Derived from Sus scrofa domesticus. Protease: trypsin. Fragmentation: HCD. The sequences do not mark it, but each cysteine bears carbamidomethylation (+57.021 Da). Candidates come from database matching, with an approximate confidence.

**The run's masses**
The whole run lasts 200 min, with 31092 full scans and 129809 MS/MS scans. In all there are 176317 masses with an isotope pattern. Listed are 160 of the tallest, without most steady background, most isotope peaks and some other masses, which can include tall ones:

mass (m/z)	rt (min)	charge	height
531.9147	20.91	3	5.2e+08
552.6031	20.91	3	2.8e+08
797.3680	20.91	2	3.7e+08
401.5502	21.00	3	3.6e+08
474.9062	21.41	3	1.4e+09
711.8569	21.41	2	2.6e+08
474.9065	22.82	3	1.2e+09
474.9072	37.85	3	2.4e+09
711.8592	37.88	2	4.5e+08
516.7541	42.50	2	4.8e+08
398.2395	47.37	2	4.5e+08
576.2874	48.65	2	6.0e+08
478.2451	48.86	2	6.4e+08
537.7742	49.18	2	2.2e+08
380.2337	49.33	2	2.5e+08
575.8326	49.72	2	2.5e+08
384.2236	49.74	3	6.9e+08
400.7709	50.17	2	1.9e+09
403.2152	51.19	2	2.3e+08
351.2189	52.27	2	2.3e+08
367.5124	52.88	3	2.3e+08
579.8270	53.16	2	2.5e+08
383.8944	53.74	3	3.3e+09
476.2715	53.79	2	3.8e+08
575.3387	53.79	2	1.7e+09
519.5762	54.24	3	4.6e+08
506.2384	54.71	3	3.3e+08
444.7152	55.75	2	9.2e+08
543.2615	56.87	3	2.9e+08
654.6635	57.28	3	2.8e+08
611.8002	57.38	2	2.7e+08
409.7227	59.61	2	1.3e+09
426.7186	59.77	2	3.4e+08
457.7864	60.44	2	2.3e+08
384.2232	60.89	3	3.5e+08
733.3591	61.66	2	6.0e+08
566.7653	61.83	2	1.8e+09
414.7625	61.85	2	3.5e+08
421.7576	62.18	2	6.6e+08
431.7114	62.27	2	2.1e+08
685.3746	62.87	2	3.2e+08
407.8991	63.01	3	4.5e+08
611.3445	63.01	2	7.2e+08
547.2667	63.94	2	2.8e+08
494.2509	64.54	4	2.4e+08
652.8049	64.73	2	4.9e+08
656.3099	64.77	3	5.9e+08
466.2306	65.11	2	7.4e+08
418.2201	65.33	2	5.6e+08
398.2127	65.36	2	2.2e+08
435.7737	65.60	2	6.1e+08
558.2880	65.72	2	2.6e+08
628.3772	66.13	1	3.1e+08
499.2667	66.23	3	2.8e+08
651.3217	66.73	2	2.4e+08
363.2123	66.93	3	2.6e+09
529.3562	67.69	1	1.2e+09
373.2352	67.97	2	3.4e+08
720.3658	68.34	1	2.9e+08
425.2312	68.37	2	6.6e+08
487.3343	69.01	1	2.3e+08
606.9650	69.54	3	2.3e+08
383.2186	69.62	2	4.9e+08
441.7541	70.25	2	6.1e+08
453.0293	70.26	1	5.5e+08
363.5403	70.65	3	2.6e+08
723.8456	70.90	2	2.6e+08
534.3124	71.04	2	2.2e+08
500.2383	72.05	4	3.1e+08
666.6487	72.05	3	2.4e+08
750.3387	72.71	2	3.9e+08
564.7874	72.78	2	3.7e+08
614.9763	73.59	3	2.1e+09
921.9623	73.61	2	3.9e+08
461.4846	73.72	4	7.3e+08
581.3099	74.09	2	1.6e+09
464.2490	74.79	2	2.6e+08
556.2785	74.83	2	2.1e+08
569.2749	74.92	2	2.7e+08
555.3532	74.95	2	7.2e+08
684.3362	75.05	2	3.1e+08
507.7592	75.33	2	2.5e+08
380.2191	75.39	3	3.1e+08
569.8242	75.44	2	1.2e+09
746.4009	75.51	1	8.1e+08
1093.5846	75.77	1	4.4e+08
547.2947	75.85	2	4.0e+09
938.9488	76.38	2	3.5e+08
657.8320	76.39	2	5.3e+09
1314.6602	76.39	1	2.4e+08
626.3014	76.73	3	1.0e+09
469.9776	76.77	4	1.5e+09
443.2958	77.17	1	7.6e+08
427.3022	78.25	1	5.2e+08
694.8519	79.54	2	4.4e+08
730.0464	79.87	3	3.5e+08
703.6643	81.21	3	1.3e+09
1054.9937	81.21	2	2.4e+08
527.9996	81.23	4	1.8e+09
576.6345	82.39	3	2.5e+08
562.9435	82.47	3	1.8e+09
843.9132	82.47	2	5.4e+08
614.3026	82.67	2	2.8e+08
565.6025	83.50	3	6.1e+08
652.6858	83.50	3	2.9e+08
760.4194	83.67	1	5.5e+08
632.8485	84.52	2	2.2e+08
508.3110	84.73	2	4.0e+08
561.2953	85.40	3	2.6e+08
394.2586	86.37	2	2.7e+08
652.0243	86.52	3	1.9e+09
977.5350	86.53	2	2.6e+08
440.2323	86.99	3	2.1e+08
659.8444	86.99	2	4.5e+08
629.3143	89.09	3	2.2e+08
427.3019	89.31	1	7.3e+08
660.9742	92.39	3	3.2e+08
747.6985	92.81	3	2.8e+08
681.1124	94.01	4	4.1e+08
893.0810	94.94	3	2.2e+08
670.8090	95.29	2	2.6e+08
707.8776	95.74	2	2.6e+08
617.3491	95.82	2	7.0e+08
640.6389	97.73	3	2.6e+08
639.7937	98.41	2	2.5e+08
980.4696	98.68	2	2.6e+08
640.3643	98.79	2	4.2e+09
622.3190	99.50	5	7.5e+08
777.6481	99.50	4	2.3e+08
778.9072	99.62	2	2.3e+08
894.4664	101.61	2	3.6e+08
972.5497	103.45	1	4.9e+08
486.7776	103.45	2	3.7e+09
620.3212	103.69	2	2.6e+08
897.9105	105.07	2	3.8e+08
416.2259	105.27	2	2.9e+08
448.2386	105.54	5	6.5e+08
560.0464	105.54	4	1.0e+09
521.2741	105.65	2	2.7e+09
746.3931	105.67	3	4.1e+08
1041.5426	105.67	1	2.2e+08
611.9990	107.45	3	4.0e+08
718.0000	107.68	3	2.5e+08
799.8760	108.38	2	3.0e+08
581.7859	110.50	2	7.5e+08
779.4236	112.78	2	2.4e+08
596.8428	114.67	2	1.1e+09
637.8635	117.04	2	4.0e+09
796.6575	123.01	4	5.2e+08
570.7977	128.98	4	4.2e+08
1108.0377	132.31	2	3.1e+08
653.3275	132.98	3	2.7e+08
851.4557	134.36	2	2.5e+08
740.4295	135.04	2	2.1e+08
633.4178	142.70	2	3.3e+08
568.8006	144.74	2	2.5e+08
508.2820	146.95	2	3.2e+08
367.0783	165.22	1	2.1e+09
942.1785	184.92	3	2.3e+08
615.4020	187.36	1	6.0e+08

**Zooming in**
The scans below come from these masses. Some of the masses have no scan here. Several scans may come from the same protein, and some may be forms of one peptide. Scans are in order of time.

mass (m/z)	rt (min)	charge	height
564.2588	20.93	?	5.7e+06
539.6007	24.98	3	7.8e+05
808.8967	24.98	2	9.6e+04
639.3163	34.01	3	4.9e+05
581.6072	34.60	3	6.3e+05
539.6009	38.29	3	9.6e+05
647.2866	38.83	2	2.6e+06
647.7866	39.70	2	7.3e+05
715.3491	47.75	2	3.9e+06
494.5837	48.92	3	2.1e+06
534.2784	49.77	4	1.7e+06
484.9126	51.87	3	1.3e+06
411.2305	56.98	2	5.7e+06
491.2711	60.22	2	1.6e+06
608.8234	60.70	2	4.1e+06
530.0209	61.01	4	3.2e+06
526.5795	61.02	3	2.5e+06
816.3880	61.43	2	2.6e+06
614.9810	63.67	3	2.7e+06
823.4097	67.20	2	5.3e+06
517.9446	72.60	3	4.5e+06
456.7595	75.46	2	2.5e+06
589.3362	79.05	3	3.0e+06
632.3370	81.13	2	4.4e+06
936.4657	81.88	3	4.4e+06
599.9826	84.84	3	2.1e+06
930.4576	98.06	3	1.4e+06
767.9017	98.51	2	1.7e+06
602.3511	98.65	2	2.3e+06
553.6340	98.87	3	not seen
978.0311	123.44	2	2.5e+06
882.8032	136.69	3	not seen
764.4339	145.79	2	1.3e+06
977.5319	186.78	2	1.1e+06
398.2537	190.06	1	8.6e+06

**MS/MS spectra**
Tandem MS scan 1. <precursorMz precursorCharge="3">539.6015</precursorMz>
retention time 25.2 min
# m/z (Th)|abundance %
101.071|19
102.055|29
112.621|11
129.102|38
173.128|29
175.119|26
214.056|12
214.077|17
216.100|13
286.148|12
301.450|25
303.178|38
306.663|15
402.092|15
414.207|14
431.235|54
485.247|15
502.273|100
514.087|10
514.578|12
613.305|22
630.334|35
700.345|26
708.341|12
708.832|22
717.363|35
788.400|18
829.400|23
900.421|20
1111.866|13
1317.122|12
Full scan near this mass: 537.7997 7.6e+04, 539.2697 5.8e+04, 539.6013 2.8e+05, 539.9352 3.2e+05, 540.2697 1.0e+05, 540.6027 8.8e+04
Possible identities:
- AKEELEEASQAQGAR [very likely]
From: Nuclear mitotic apparatus protein 1 (NUMA1, A0A8D1JMW0)
Ion assignments: [(101.071, "immonium Q"), (102.055, "immonium E"), (175.119, "y1"), (286.148, "y3-NH3"), (303.178, "y3"), (414.207, "y4-NH3"), (431.235, "y4"), (485.247, "y5-NH3"), (502.273, "y5"), (613.305, "y6-NH3"), (630.334, "y6"), (700.345, "b6"), (717.363, "y7"), (788.400, "y8"), (829.400, "b7"), (900.421, "b8")]

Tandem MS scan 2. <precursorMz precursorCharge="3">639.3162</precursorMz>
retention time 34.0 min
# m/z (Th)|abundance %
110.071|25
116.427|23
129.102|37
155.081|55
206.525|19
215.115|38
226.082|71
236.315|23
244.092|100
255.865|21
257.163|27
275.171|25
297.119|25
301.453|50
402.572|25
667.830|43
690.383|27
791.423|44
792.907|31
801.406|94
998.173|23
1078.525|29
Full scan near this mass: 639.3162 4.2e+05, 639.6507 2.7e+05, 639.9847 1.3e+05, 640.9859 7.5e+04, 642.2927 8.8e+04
Possible identities:
- ENAPGLGAQSEATGKTEQK [very likely]
From: Nuclear mitotic apparatus protein 1 (NUMA1, A0A8D1JMW0)
Ion assignments: [(129.102, "y1-H2O"), (155.081, "int. PG"), (226.082, "b2-H2O"), (244.092, "b2"), (275.171, "y2"), (297.119, "b3-H2O"), (667.830, "y13^2"), (690.383, "y6"), (791.423, "y7"), (801.406, "y16^2"), (1078.525, "y10")]

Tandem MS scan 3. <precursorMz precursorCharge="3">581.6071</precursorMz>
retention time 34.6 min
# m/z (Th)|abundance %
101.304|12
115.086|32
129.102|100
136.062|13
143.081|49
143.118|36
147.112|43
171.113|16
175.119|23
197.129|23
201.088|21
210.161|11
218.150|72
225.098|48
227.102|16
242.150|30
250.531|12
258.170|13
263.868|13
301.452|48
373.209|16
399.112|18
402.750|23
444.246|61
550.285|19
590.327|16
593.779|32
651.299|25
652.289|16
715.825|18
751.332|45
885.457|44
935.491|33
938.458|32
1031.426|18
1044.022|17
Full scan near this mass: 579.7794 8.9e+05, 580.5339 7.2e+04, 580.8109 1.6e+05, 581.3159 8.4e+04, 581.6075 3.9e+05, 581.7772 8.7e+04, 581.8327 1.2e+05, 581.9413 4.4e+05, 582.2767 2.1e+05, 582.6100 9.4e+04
Possible identities:
- AAVAEDGDEPKSEPEAK [near certain]
From: DNA repair nuclease/redox regulator APEX1 (APEX1, A0A8D0YHX9)
Ion assignments: [(115.086, "a2"), (129.102, "y1-H2O"), (143.081, "b2"), (143.118, "int. AV-CO"), (147.112, "y1"), (171.113, "int. AV"), (201.088, "int. AE"), (218.150, "y2"), (227.102, "int. EP"), (242.150, "b3"), (444.246, "y4"), (593.779, "y11^2"), (651.299, "y12^2"), (715.825, "y13^2"), (751.332, "y14^2"), (885.457, "y8")]

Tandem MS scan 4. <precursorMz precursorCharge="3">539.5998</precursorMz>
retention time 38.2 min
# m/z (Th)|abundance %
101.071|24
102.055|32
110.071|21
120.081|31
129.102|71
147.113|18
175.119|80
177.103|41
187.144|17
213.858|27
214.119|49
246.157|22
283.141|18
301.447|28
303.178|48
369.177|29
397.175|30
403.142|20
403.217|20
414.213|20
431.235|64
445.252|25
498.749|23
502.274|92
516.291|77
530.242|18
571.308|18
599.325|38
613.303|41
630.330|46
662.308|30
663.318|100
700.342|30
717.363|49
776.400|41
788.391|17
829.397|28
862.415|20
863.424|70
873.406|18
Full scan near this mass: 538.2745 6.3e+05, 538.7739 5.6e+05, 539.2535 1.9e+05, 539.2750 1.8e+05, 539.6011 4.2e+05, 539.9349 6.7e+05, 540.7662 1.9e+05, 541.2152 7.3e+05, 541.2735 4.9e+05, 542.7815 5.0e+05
Same precursor as scan 1, but 13 min later. The peaks in common include that scan's b7, y1, y3, y4, y5, y6, y7 and y8.
Possible identities:
- AKEELEEASQAQGAR [near certain]
From: Nuclear mitotic apparatus protein 1 (NUMA1, A0A8D1JMW0)
Ion assignments: [(101.071, "immonium Q"), (102.055, "immonium E"), (175.119, "y1"), (246.157, "y2"), (303.178, "y3"), (414.213, "y4-NH3"), (431.235, "y4"), (502.274, "y5"), (571.308, "b5"), (613.303, "y6-NH3"), (630.330, "y6"), (700.342, "b6"), (717.363, "y7"), (788.391, "y8"), (829.397, "b7")]

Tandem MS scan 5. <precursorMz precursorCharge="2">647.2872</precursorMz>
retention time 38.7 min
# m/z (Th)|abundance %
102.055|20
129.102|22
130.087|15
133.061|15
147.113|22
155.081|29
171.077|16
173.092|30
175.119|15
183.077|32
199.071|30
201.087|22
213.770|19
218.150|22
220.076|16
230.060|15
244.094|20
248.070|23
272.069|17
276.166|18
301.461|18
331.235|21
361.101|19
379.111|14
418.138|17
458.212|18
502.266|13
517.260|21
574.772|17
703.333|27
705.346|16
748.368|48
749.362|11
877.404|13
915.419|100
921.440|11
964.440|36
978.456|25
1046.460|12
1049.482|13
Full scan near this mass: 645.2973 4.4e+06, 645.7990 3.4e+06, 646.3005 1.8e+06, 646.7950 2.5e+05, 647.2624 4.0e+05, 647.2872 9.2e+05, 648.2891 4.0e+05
Possible identities:
- EAESECEQLAK [near certain]
From: Nuclear mitotic apparatus protein 1 (NUMA1, A0A8D1JMW0)
Ion assignments: [(102.055, "a1"), (129.102, "y1-H2O"), (130.087, "y1-NH3"), (147.113, "y1"), (173.092, "a2"), (183.077, "b2-H2O"), (201.087, "b2"), (218.150, "y2"), (331.235, "y3"), (418.138, "int. CEQ"), (748.368, "y6"), (877.404, "y7"), (964.440, "y8")]

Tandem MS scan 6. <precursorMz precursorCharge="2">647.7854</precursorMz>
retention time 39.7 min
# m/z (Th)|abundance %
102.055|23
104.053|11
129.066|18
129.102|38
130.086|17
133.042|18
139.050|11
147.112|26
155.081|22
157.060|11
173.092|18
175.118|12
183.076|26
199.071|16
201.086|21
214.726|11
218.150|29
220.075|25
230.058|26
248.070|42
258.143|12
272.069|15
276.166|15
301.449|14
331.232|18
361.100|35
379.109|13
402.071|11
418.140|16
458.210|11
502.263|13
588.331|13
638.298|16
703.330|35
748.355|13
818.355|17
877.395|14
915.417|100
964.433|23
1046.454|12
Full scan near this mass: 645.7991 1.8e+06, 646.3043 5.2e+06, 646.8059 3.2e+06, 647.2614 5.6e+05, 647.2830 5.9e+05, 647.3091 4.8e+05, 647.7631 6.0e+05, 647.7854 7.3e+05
Possible identities:
- EAESECEQLAK picked at isotope +1 [near certain]
From: Nuclear mitotic apparatus protein 1 (NUMA1, A0A8D1JMW0)
Ion assignments: [(102.055, "a1"), (129.102, "y1-H2O"), (130.086, "y1-NH3"), (133.042, "immonium C(cam)"), (147.112, "y1"), (173.092, "a2"), (183.076, "b2-H2O"), (201.086, "b2"), (218.150, "y2"), (331.232, "y3"), (418.140, "int. CEQ"), (588.331, "y5"), (748.355, "y6"), (877.395, "y7"), (964.433, "y8")]

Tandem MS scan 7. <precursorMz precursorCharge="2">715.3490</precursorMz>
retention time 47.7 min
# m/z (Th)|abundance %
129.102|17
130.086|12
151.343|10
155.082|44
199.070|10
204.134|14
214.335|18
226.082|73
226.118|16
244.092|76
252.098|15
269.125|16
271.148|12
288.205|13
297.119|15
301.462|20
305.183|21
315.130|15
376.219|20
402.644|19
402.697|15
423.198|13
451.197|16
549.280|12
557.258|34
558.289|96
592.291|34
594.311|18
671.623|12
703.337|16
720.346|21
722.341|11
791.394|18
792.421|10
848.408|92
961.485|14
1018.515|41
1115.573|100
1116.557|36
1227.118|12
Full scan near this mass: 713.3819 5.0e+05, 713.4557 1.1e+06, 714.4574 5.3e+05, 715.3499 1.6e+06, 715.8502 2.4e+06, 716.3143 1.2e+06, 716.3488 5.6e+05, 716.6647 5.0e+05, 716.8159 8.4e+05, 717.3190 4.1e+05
Relative to scan 2, the neutral mass is about 486.24 Da lighter. Shared peaks include scan 2's b2. Moved by the same mass, divided by the ion's charge: scan 2's y6 to 204.134 (y2 here), y7 to 305.183 (y3 here), y10 to 592.291 (y6 here), y16^2 to 558.289 (y12^2 here).
Possible identities:
- ENAPGLGAQSEATGK [near certain]
From: Nuclear mitotic apparatus protein 1 (NUMA1, A0A8D1JMW0)
Ion assignments: [(129.102, "y1-H2O"), (130.086, "y1-NH3"), (155.082, "int. PG"), (204.134, "y2"), (226.082, "b2-H2O"), (226.118, "int. APG"), (244.092, "b2"), (297.119, "b3-H2O"), (305.183, "y3"), (315.130, "b3"), (376.219, "y4"), (451.197, "b5-H2O"), (549.280, "y12-H2O^2"), (558.289, "y12^2"), (592.291, "y6"), (703.337, "y7-NH3"), (720.346, "y7"), (791.394, "y8"), (848.408, "y9"), (961.485, "y10"), (1018.515, "y11"), (1115.573, "y12")]

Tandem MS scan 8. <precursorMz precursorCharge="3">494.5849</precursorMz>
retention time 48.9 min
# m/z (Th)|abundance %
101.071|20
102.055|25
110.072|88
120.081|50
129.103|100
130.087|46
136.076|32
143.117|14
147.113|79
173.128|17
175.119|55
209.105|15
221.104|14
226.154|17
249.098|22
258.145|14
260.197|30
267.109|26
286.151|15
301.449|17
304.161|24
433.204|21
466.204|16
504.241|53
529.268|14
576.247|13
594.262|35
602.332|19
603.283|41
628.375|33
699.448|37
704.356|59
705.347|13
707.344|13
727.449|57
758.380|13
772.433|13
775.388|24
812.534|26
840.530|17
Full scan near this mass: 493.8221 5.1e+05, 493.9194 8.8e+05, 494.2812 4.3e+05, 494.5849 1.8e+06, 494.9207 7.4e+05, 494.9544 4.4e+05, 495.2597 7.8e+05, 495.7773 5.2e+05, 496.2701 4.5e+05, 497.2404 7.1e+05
Possible identities:
- EHAQQLATVAEER [near certain]
From: Nuclear mitotic apparatus protein 1 (NUMA1, A0A8D1JMW0)
Ion assignments: [(101.071, "immonium Q"), (102.055, "a1"), (110.072, "immonium H"), (175.119, "y1"), (209.105, "int. HA"), (249.098, "b2-H2O"), (267.109, "b2"), (286.151, "y2-H2O"), (304.161, "y2"), (433.204, "y3"), (466.204, "b4"), (504.241, "y4"), (576.247, "b5-H2O"), (594.262, "b5"), (704.356, "y6"), (707.344, "b6"), (775.388, "y7")]

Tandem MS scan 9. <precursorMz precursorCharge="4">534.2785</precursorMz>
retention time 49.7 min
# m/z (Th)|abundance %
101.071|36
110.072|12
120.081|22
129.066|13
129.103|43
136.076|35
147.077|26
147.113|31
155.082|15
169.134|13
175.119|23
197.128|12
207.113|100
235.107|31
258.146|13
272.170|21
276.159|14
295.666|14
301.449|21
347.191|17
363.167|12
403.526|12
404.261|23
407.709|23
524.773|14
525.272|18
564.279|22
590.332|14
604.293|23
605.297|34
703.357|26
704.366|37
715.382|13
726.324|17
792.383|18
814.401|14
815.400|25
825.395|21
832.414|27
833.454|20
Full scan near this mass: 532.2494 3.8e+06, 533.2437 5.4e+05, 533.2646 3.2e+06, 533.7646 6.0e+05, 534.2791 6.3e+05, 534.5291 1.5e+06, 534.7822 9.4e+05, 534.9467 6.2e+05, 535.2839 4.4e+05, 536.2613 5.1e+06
Possible identities:
- QDGPVPKPHSVSLSDADTRK [very likely]
From: Vesicle-associated membrane protein-associated protein A (VAPA, A0A5G2RB73)
Ion assignments: [(101.071, "a1"), (110.072, "immonium H"), (129.103, "y1-H2O"), (147.113, "y1"), (295.666, "y5^2"), (404.261, "y3"), (590.332, "y5"), (704.366, "b7-H2O"), (715.382, "b14^2"), (792.383, "y7")]

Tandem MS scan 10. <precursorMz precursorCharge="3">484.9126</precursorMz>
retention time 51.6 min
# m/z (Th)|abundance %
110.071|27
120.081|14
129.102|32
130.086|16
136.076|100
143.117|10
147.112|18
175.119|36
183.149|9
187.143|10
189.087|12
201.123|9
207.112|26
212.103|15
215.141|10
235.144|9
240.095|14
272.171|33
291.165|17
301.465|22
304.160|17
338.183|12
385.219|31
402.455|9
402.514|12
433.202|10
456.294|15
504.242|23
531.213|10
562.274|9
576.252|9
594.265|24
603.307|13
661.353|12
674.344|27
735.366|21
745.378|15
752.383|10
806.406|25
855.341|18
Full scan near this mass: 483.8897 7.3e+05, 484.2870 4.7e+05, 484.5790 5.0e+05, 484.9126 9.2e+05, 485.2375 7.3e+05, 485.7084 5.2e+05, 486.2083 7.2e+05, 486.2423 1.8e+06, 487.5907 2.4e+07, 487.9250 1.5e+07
Possible identities:
- EHAQQLAAVAEER picked at isotope +1 [near certain]
From: a variant or close relative of Nuclear mitotic apparatus protein 1 (NUMA1, A0A8D1JMW0)
Ion assignments: [(110.071, "immonium H"), (175.119, "y1"), (304.160, "y2"), (433.202, "y3"), (504.242, "y4"), (576.252, "b5-H2O"), (594.265, "b5"), (603.307, "y5"), (674.344, "y6"), (745.378, "y7")]

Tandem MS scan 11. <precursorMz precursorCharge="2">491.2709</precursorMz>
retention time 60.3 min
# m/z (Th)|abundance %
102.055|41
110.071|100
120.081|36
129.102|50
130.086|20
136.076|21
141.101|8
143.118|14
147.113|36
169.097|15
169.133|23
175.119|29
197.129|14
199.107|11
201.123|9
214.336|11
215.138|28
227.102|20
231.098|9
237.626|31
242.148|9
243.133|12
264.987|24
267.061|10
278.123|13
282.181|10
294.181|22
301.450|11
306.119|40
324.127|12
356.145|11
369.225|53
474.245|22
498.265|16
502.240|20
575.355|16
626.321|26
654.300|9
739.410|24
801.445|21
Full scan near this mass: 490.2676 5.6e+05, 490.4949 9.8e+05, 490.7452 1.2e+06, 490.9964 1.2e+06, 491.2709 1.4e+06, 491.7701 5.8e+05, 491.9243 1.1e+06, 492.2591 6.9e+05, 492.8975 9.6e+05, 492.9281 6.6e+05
Possible identities:
- ELLQEPPR [near certain]
From: Nuclear mitotic apparatus protein 1 (NUMA1, A0A8D1JMW0)
Ion assignments: [(102.055, "a1"), (175.119, "y1"), (215.138, "a2"), (243.133, "b2"), (369.225, "y3"), (498.265, "y4"), (626.321, "y5"), (739.410, "y6")]

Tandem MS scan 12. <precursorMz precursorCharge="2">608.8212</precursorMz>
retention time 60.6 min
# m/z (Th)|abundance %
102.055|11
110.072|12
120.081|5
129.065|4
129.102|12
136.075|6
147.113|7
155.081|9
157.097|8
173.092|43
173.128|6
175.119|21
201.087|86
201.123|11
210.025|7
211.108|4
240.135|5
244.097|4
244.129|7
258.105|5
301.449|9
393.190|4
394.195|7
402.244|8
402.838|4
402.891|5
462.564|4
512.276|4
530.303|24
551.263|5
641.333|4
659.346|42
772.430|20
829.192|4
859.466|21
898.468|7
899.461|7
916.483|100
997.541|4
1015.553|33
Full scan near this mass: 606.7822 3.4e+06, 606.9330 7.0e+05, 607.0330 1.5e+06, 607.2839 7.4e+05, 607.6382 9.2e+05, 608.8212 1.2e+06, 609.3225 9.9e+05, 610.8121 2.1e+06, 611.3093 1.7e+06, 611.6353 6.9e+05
Possible identities:
- AEVGSLEQQVR picked at isotope +1 [near certain]
From: Nuclear mitotic apparatus protein 1 (NUMA1, A0A8D1JMW0)
Ion assignments: [(102.055, "immonium E"), (129.102, "int. VG-CO"), (157.097, "int. VG"), (173.092, "a2"), (173.128, "int. SL-CO"), (175.119, "y1"), (201.087, "b2"), (201.123, "int. SL"), (244.129, "int. VGS"), (402.244, "y3"), (530.303, "y4"), (641.333, "y5-H2O"), (659.346, "y5"), (772.430, "y6"), (859.466, "y7"), (898.468, "y8-H2O"), (899.461, "y8-NH3"), (916.483, "y8"), (997.541, "y9-H2O"), (1015.553, "y9")]

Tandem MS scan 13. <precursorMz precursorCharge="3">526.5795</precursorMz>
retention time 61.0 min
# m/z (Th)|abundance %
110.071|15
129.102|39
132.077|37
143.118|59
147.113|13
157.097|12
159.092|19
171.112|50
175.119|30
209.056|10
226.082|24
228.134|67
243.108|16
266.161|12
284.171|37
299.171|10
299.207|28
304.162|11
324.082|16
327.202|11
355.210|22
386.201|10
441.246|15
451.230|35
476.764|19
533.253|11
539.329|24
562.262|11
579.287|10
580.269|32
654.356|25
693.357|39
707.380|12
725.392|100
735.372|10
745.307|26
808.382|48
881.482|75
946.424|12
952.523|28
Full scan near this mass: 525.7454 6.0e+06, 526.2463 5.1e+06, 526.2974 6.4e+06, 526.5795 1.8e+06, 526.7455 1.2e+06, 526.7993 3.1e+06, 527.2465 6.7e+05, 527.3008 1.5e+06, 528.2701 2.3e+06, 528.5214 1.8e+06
Possible identities:
- AGDRESEWLEEQK picked at isotope +1 [likely]
From: Nuclear mitotic apparatus protein 1 (NUMA1, A0A8D1JMW0), if the peptide is right
Ion assignments: [(129.102, "y1-H2O"), (147.113, "y1"), (159.092, "immonium W"), (226.082, "b3-H2O"), (386.201, "y3-H2O"), (533.253, "y4"), (580.269, "y9-H2O^2"), (745.307, "b7")]

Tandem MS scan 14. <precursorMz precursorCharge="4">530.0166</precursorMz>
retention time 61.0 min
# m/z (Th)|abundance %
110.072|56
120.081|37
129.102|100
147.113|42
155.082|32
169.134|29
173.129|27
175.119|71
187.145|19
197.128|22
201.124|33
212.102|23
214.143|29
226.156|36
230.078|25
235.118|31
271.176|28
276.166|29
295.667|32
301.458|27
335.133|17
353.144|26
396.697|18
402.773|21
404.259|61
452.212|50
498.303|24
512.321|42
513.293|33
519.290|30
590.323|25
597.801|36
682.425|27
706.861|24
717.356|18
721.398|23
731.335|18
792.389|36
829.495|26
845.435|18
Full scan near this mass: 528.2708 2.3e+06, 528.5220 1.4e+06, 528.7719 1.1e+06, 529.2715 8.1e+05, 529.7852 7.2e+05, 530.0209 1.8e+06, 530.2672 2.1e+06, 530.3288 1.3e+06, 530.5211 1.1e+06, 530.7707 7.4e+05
Relative to scan 9, this peptide measures about 17.05 Da lighter. The peaks in common include that scan's y1, y3, y5, y5^2 and y7. Shifted by that mass, divided by the ion's charge: scan 9's b14^2 to 706.861.
Possible identities:
- (-17.03)-QDGPVPKPHSVSLSDADTRK [very likely]
From: Vesicle-associated membrane protein-associated protein A (VAPA, A0A5G2RB73)
Ion assignments: [(110.072, "immonium H"), (129.102, "y1-H2O"), (147.113, "y1"), (295.667, "y5^2"), (396.697, "y7^2"), (404.259, "y3"), (519.290, "y4"), (590.323, "y5"), (597.801, "b12-H2O^2"), (706.861, "b14^2"), (792.389, "y7")]

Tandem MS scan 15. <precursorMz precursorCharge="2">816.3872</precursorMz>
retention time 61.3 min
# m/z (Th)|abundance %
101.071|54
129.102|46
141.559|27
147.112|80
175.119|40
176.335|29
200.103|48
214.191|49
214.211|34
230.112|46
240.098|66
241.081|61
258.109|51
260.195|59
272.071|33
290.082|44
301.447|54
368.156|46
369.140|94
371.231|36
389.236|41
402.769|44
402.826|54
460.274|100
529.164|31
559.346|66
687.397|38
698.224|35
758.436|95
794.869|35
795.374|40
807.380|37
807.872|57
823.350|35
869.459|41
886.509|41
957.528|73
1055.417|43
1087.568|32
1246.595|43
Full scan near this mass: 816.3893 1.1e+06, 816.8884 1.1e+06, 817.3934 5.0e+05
Possible identities:
- QEQCEAQAQVAELK [near certain]
From: Nuclear mitotic apparatus protein 1 (NUMA1, A0A8D1JMW0)
Ion assignments: [(101.071, "a1"), (129.102, "y1-H2O"), (147.112, "y1"), (200.103, "int. AQ"), (230.112, "a2"), (240.098, "b2-H2O"), (241.081, "b2-NH3"), (258.109, "b2"), (260.195, "y2"), (368.156, "b3-H2O"), (369.140, "b3-NH3"), (371.231, "y3-H2O"), (389.236, "y3"), (460.274, "y4"), (529.164, "b4-NH3"), (559.346, "y5"), (687.397, "y6"), (758.436, "y7"), (807.380, "precursor-H2O^2"), (807.872, "precursor-NH3^2"), (869.459, "y8-NH3"), (957.528, "y9"), (1055.417, "b9-H2O"), (1246.595, "y11")]

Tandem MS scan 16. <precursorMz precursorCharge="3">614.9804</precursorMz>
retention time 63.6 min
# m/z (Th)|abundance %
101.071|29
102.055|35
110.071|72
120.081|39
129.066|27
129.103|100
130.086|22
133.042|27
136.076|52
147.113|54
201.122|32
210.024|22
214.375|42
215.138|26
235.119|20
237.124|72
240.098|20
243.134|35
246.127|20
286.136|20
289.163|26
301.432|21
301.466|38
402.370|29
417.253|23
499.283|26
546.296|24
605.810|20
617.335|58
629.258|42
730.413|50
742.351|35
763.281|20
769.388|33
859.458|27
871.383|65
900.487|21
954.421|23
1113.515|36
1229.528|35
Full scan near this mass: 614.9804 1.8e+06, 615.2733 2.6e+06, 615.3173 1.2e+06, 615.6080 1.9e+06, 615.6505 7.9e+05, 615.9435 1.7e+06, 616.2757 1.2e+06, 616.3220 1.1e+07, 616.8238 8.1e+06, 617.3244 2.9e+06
Possible identities:
- NNRDELELELAENRK [near certain]
From: Nuclear mitotic apparatus protein 1 (NUMA1, A0A8D1JMW0)
Ion assignments: [(102.055, "immonium E"), (129.103, "y1-H2O"), (130.086, "y1-NH3"), (147.113, "y1"), (417.253, "y3"), (546.296, "y4"), (617.335, "y5"), (629.258, "b5"), (730.413, "y6"), (742.351, "b6"), (859.458, "y7"), (871.383, "b7"), (1113.515, "b9")]

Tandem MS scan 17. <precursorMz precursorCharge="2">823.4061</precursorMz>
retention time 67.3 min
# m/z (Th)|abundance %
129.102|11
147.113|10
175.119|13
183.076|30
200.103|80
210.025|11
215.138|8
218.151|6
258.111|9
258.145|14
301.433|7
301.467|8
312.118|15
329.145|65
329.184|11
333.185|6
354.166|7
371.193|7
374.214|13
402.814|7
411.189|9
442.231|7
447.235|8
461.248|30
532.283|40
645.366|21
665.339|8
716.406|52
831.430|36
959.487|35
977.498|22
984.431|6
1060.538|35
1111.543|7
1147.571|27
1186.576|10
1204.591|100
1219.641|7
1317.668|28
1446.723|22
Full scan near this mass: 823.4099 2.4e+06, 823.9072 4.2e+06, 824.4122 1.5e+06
Possible identities:
- AQELGSTQDALASAQR [near certain]
From: Nuclear mitotic apparatus protein 1 (NUMA1, A0A8D1JMW0)
Ion assignments: [(175.119, "y1"), (183.076, "b2-NH3"), (200.103, "b2"), (258.111, "int. QE"), (258.145, "int. LGS"), (312.118, "b3-NH3"), (329.145, "b3"), (371.193, "int. QEL"), (374.214, "y3"), (442.231, "b4"), (461.248, "y4"), (532.283, "y5"), (645.366, "y6"), (716.406, "y7"), (831.430, "y8"), (959.487, "y9"), (984.431, "b10-NH3"), (1060.538, "y10"), (1147.571, "y11"), (1186.576, "y12-H2O"), (1204.591, "y12"), (1317.668, "y13"), (1446.723, "y14")]

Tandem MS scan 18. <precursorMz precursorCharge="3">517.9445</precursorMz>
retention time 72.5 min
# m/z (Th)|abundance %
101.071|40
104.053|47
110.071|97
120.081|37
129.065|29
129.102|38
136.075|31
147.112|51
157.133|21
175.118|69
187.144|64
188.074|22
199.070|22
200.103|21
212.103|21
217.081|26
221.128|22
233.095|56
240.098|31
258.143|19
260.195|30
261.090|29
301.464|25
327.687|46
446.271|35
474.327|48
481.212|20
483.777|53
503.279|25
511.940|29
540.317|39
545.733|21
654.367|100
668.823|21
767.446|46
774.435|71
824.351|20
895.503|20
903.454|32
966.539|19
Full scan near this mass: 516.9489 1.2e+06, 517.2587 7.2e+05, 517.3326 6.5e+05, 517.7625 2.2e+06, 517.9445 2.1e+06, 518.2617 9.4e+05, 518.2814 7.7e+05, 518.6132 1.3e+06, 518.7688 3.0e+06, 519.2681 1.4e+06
Possible identities:
- QQSELAQLHASLAR [near certain]
From: Nuclear mitotic apparatus protein 1 (NUMA1, A0A8D1JMW0)
Ion assignments: [(101.071, "a1"), (110.071, "immonium H"), (175.118, "y1"), (199.070, "int. SE-H2O"), (200.103, "int. AQ"), (217.081, "int. SE"), (240.098, "b2-NH3"), (327.687, "y6^2"), (446.271, "y4"), (483.777, "y9^2"), (511.940, "precursor-H2O^3"), (540.317, "y10^2"), (654.367, "y6"), (767.446, "y7"), (895.503, "y8"), (966.539, "y9")]

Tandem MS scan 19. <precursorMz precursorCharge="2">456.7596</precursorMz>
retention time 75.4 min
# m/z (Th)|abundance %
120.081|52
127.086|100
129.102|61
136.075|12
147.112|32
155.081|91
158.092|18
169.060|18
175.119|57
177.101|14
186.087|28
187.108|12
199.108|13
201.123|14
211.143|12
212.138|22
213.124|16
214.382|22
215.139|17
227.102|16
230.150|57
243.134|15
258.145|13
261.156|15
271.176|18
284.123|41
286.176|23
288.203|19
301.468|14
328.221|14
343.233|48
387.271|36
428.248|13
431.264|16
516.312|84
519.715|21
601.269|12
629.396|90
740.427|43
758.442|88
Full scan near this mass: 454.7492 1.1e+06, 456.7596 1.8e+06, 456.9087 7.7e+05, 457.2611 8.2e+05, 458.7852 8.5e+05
Possible identities:
- GPELEVLR [near certain]
From: Nuclear mitotic apparatus protein 1 (NUMA1, A0A8D1JMW0)
Ion assignments: [(127.086, "a2"), (155.081, "b2"), (158.092, "y1-NH3"), (175.119, "y1"), (199.108, "int. PE-CO"), (215.139, "int. EL-CO"), (227.102, "int. PE"), (243.134, "int. EL"), (271.176, "y2-NH3"), (284.123, "b3"), (288.203, "y2"), (387.271, "y3"), (428.248, "y7^2"), (516.312, "y4"), (629.396, "y5"), (740.427, "y6-H2O"), (758.442, "y6")]

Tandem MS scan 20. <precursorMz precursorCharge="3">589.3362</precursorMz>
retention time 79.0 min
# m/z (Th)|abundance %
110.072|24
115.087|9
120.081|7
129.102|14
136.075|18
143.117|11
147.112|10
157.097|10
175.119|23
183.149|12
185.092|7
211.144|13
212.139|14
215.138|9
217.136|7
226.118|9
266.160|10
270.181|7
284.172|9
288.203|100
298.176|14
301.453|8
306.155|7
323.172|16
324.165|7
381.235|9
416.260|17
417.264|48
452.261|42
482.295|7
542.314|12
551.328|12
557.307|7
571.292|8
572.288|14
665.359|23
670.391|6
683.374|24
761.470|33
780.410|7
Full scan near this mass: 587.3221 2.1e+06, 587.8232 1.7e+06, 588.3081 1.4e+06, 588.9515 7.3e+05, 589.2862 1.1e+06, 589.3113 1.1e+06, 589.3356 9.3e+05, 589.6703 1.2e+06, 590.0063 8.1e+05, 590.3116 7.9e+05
Possible identities:
- SPLLAGGSPPQPIVPAHK [near certain]
From: Dual specificity protein phosphatase 19 (DUSP19, A0A4X1SRT5)
Ion assignments: [(110.072, "immonium H"), (129.102, "y1-H2O"), (147.112, "y1"), (157.097, "a2"), (185.092, "b2"), (266.160, "y2-H2O"), (270.181, "a3"), (284.172, "y2"), (298.176, "b3"), (306.155, "int. PAH"), (323.172, "int. PPQ"), (381.235, "y7^2"), (452.261, "y4"), (482.295, "b5"), (542.314, "y10^2"), (551.328, "y5"), (665.359, "b8-H2O"), (683.374, "b8"), (761.470, "y7")]

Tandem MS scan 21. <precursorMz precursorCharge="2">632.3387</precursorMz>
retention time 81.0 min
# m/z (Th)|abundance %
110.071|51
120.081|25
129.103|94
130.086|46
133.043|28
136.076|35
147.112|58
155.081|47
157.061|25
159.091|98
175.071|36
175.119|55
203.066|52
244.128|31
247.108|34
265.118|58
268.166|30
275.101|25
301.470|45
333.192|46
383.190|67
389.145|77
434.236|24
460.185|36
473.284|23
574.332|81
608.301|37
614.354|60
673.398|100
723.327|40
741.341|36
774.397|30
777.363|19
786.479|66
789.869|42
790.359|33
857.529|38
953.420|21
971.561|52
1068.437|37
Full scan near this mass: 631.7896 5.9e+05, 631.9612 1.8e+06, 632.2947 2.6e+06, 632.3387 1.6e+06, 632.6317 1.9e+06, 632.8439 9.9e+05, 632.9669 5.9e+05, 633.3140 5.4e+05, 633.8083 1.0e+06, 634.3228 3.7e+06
Possible identities:
- EYNALVTQGLR [near certain]
From: Mth938 domain-containing protein (AAMDC, A0A4X1U924)
Ion assignments: [(136.076, "immonium Y"), (175.119, "y1"), (265.118, "a2"), (275.101, "b2-H2O"), (389.145, "b3-H2O"), (460.185, "b4-H2O"), (473.284, "y4"), (574.332, "y5"), (673.398, "y6"), (786.479, "y7"), (857.529, "y8"), (971.561, "y9")]

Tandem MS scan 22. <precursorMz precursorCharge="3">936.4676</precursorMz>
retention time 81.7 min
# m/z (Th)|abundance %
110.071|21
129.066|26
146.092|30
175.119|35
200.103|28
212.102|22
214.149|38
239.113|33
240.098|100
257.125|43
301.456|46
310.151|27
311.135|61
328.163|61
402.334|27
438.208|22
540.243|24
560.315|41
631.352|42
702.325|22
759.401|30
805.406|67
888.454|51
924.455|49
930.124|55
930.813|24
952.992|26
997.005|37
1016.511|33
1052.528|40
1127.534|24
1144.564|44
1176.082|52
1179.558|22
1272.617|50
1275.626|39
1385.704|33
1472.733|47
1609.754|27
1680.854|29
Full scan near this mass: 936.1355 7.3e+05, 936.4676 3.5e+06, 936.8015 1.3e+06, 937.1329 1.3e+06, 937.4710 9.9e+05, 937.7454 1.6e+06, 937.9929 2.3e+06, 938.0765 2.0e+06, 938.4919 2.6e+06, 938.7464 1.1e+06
Possible identities:
- QQAQTEQAQLAHSLQQQEQASQGLR picked at isotope +1 [near certain]
From: Nuclear mitotic apparatus protein 1 (NUMA1, A0A8D1JMW0)
Ion assignments: [(110.071, "immonium H"), (175.119, "y1"), (200.103, "int. QA"), (239.113, "b2-H2O"), (240.098, "b2-NH3"), (257.125, "b2"), (310.151, "b3-H2O"), (311.135, "b3-NH3"), (328.163, "b3"), (438.208, "b4-H2O"), (540.243, "b5-NH3"), (560.315, "y5"), (631.352, "y6"), (702.325, "b13-H2O^2"), (759.401, "y7"), (805.406, "y14^2"), (888.454, "y8"), (930.124, "precursor-H2O^3"), (952.992, "y17-NH3^2"), (997.005, "y18^2"), (1016.511, "y9"), (1052.528, "y19-NH3^2"), (1127.534, "y10-NH3"), (1144.564, "y10"), (1176.082, "y21^2"), (1179.558, "b11-H2O"), (1272.617, "y11"), (1275.626, "y23^2"), (1385.704, "y12"), (1472.733, "y13"), (1680.854, "y15")]

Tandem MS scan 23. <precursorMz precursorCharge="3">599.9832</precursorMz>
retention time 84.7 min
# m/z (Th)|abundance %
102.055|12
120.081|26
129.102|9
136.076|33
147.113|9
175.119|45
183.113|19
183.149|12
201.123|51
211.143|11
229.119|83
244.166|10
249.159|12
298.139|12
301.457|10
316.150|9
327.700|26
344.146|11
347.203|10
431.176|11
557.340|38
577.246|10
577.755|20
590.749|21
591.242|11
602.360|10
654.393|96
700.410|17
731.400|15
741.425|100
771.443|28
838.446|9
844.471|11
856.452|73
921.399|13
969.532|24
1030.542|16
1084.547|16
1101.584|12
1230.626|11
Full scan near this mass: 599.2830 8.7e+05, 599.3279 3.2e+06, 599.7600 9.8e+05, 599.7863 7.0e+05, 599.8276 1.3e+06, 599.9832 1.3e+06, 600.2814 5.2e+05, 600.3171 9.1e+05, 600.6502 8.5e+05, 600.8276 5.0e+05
Possible identities:
- QAASPLEAGELEELRGK [very likely]
From: Nuclear mitotic apparatus protein 1 (NUMA1, A0A8D1JMW0)
Ion assignments: [(102.055, "immonium E"), (129.102, "y1-H2O"), (147.113, "y1"), (602.360, "y5"), (731.400, "y6"), (1030.542, "y9"), (1084.547, "y10-NH3"), (1101.584, "y10"), (1230.626, "y11")]
Likely also present: LDIDSPPITAR (2+, m/z 599.33): y1 175.119, b2 229.119, y3 347.203, y5 557.340, y6 654.393, y7 741.425, y8 856.452, y9 969.532

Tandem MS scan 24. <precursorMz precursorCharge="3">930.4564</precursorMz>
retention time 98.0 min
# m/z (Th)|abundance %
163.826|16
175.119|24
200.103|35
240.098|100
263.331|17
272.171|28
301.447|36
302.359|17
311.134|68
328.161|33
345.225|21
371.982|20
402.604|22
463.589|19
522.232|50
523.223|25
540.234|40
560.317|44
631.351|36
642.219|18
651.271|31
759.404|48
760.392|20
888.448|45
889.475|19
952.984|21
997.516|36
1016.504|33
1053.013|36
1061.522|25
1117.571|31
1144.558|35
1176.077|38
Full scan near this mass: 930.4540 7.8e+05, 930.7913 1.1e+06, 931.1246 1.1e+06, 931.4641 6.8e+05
Possible identities:
- (-17.03)-QQAQTEQAQLAHSLQQQEQASQGLR [near certain]
From: Nuclear mitotic apparatus protein 1 (NUMA1, A0A8D1JMW0)
Ion assignments: [(175.119, "y1"), (200.103, "int. QA"), (240.098, "b2"), (311.134, "b3"), (328.161, "int. QAQ"), (345.225, "y3"), (522.232, "b5-H2O"), (523.223, "b5-NH3"), (540.234, "b5"), (560.317, "y5"), (631.351, "y6"), (651.271, "b6-H2O"), (759.404, "y7"), (888.448, "y8"), (952.984, "y17-NH3^2"), (1016.504, "y9"), (1144.558, "y10"), (1176.077, "y21^2")]

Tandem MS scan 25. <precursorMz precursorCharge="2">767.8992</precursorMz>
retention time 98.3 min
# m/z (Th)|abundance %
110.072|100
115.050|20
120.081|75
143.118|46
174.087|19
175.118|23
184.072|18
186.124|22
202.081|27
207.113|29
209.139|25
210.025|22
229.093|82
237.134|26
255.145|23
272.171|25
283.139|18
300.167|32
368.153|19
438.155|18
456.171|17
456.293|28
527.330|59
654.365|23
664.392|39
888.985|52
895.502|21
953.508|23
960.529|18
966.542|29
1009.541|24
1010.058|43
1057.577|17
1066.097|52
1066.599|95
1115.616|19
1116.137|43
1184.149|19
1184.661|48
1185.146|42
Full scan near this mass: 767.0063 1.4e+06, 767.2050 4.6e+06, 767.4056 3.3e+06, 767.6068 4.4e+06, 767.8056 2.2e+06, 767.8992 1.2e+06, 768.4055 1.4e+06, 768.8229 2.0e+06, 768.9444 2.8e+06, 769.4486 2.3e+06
Compared with scan 18, the neutral mass is about 17.03 Da lighter. Recurring here: that scan's y1, y6, y8 and y9.
Possible identities:
- (-17.03)-QQSELAQLHASLAR [very likely]
From: Nuclear mitotic apparatus protein 1 (NUMA1, A0A8D1JMW0)
Ion assignments: [(110.072, "immonium H"), (175.118, "y1"), (438.155, "b4-H2O"), (456.171, "b4"), (654.365, "y6"), (895.502, "y8"), (966.542, "y9")]
Likely also present: GGNVGINSFGFGGSNVHVILQPNSRPAPPPAQHAALPR (5+, m/z 767.01): b2 115.050, b3 229.093, y2 272.171, y4 456.293, y5 527.330, y9 960.529

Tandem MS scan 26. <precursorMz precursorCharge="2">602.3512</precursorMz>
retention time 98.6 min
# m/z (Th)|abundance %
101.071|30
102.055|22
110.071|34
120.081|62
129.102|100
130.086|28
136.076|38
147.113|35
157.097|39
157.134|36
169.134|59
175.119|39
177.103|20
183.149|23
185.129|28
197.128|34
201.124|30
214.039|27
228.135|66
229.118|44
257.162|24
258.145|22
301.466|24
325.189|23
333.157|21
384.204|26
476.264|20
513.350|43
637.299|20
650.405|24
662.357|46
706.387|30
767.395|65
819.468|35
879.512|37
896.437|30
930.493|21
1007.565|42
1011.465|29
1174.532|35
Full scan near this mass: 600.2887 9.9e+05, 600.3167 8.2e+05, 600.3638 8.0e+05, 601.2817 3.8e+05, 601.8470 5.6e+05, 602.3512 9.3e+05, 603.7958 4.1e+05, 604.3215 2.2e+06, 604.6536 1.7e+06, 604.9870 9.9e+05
Possible identities: unidentified

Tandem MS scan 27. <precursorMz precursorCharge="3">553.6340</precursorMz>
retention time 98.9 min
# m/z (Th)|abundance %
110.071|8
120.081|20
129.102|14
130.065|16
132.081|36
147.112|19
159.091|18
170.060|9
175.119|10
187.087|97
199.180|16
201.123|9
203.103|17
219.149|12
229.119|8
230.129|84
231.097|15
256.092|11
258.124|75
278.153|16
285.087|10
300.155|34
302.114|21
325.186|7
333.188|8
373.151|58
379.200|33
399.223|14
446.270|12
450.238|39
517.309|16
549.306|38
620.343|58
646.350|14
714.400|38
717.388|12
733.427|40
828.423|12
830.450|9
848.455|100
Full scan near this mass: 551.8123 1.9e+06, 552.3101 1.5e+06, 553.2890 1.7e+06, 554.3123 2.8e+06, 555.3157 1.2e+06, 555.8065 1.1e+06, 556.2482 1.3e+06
Possible identities:
- TEALRQELAEALASR picked at isotope +1 [very likely]
From: Nuclear mitotic apparatus protein 1 (NUMA1, A0A8D1JMW0)
Ion assignments: [(175.119, "y1"), (203.103, "a2"), (231.097, "b2"), (333.188, "y3"), (446.270, "y4"), (517.309, "y5"), (646.350, "y6"), (714.400, "y13^2"), (717.388, "y7"), (828.423, "b7")]

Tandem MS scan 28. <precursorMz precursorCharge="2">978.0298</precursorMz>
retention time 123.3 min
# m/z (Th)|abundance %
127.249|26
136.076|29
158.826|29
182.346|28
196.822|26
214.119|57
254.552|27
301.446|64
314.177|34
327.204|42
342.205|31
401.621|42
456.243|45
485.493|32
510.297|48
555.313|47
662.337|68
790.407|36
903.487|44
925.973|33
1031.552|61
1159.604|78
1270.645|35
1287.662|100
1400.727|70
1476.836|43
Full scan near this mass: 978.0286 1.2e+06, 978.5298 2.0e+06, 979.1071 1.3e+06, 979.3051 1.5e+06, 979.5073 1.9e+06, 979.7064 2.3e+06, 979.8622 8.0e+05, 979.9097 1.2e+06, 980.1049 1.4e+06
Possible identities:
- AAALEVLQQQLQVTSEAR [near certain]
From: Nuclear mitotic apparatus protein 1 (NUMA1, A0A8D1JMW0)
Ion assignments: [(214.119, "b3"), (327.204, "b4"), (456.243, "b5"), (555.313, "b6"), (662.337, "y6"), (790.407, "y7"), (903.487, "y8"), (1031.552, "y9"), (1159.604, "y10"), (1270.645, "y11-NH3"), (1287.662, "y11"), (1400.727, "y12")]

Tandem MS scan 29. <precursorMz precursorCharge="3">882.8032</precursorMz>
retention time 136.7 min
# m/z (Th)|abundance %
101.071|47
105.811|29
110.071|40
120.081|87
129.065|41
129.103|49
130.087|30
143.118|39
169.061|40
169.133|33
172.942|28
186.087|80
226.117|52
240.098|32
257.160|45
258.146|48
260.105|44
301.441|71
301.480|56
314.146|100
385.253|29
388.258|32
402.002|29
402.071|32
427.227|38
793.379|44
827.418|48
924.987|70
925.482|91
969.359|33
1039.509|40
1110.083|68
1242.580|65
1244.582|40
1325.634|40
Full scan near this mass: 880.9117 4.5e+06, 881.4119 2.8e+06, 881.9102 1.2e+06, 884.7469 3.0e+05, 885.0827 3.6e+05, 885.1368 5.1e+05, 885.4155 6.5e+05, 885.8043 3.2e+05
Possible identities:
- GQQILQQPVPERLEFVCSFLQK picked at isotope +2 [toss-up]
From: Nuclear mitotic apparatus protein 1 (NUMA1, A0A8D1JMW0), if the peptide is right
Ion assignments: [(101.071, "immonium Q"), (120.081, "immonium F"), (129.103, "y1-H2O"), (130.087, "y1-NH3"), (169.061, "b2-NH3"), (186.087, "b2"), (257.160, "y2-H2O"), (258.146, "y2-NH3"), (314.146, "b3"), (388.258, "y3"), (427.227, "b4"), (924.987, "y15^2"), (925.482, "y15^2 isotope")]

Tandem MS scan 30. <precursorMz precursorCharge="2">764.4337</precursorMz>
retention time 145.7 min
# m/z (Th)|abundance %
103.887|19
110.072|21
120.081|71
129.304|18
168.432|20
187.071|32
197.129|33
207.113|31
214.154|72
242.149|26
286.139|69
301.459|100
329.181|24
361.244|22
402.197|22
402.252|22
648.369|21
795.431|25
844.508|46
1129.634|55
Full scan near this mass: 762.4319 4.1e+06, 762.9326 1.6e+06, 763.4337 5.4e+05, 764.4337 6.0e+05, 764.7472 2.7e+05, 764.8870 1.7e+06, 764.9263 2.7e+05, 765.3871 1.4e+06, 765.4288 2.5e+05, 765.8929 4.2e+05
Possible identities:
- GEVLGDILQLETLK [very likely]
From: Nuclear mitotic apparatus protein 1 (NUMA1, A0A8D1JMW0)
Ion assignments: [(187.071, "b2"), (286.139, "b3"), (361.244, "y3"), (844.508, "y7"), (1129.634, "y10")]

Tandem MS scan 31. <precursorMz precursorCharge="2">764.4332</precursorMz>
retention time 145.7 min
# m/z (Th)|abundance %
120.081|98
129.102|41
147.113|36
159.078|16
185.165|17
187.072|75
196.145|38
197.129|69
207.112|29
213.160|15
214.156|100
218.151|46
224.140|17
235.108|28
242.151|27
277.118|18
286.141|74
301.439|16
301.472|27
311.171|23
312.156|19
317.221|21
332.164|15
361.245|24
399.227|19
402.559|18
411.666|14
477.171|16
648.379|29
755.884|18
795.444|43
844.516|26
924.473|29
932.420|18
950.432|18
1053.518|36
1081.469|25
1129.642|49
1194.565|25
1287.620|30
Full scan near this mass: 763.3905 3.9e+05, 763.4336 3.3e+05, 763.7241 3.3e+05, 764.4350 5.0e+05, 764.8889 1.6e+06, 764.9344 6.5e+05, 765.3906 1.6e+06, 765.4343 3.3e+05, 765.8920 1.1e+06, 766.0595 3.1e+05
The same precursor as scan 30 and at about the same time. The peaks in common include that scan's b2, b3, y3, y7 and y10.
Possible identities:
- GEVLGDILQLETLK [very likely]
From: Nuclear mitotic apparatus protein 1 (NUMA1, A0A8D1JMW0)
Ion assignments: [(129.102, "y1-H2O"), (147.113, "y1"), (159.078, "a2"), (187.072, "b2"), (286.141, "b3"), (361.245, "y3"), (399.227, "b4"), (844.516, "y7"), (1129.642, "y10")]

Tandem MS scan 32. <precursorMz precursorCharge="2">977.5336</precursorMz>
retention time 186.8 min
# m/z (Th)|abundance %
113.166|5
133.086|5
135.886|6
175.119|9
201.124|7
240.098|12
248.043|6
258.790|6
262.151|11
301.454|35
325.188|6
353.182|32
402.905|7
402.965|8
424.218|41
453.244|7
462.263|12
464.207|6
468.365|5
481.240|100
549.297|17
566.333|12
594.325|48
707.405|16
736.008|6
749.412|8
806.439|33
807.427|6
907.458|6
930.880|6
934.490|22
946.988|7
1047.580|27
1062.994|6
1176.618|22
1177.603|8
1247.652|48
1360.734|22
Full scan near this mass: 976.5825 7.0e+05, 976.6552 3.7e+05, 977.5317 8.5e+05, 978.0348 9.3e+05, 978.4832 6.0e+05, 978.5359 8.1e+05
Possible identities:
- (-17.03)-QQLAGLIAELQGSLSSLSR [near certain]
From: Nuclear mitotic apparatus protein 1 (NUMA1, A0A8D1JMW0)
Ion assignments: [(175.119, "y1"), (201.124, "int. SL"), (240.098, "b2"), (262.151, "y2"), (325.188, "a3"), (353.182, "b3"), (424.218, "b4"), (453.244, "a5"), (462.263, "y4"), (464.207, "b5-NH3"), (481.240, "b5"), (549.297, "y5"), (594.325, "b6"), (707.405, "b7"), (749.412, "y7"), (806.439, "y8"), (934.490, "y9"), (1047.580, "y10"), (1176.618, "y11"), (1247.652, "y12"), (1360.734, "y13")]

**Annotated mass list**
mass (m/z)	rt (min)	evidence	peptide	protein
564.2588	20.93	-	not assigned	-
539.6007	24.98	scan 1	AKEELEEASQAQGAR	NUMA1
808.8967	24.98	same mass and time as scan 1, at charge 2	AKEELEEASQAQGAR	NUMA1
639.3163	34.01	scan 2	ENAPGLGAQSEATGKTEQK	NUMA1
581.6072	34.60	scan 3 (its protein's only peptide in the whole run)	AAVAEDGDEPKSEPEAK	APEX1 (rests on one peptide)
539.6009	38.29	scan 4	AKEELEEASQAQGAR	NUMA1
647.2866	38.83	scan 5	EAESECEQLAK	NUMA1
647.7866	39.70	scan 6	EAESECEQLAK picked at isotope +1	NUMA1
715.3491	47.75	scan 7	ENAPGLGAQSEATGK	NUMA1
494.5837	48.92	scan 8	EHAQQLATVAEER	NUMA1
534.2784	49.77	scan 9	QDGPVPKPHSVSLSDADTRK	VAPA
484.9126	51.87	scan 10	EHAQQLAAVAEER picked at isotope +1	a variant or close relative of NUMA1
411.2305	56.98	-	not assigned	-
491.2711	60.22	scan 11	ELLQEPPR	NUMA1
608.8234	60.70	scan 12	AEVGSLEQQVR picked at isotope +1	NUMA1
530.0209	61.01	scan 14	(-17.03)-QDGPVPKPHSVSLSDADTRK	VAPA
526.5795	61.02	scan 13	AGDRESEWLEEQK picked at isotope +1 (uncertain)	NUMA1, if the peptide is right
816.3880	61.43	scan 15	QEQCEAQAQVAELK	NUMA1
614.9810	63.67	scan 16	NNRDELELELAENRK	NUMA1
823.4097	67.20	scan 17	AQELGSTQDALASAQR	NUMA1
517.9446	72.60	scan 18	QQSELAQLHASLAR	NUMA1
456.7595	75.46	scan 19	GPELEVLR	NUMA1
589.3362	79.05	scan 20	SPLLAGGSPPQPIVPAHK	DUSP19
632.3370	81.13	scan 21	EYNALVTQGLR	AAMDC
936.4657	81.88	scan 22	QQAQTEQAQLAHSLQQQEQASQGLR picked at isotope +1	NUMA1
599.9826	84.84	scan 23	QAASPLEAGELEELRGK	NUMA1
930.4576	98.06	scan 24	(-17.03)-QQAQTEQAQLAHSLQQQEQASQGLR	NUMA1
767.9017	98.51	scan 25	(-17.03)-QQSELAQLHASLAR	NUMA1
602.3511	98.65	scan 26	not assigned	-
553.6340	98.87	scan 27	TEALRQELAEALASR picked at isotope +1	NUMA1
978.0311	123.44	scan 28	AAALEVLQQQLQVTSEAR	NUMA1
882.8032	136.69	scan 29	GQQILQQPVPERLEFVCSFLQK picked at isotope +2 (only a guess)	NUMA1, if the peptide is right
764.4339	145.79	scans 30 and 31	GEVLGDILQLETLK	NUMA1
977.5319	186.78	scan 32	(-17.03)-QQLAGLIAELQGSLSSLSR	NUMA1
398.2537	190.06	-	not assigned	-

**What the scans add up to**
- Scans 1, 2, 4, 5, 6, 7, 8, 10, 11, 12, 15, 16, 17, 18, 19, 22, 23, 24, 25, 27, 28, 30, 31 and 32: 19 peptides of Nuclear mitotic apparatus protein 1 (NUMA1, A0A8D1JMW0) or of its close relatives. Scans 13 and 29 may belong here too.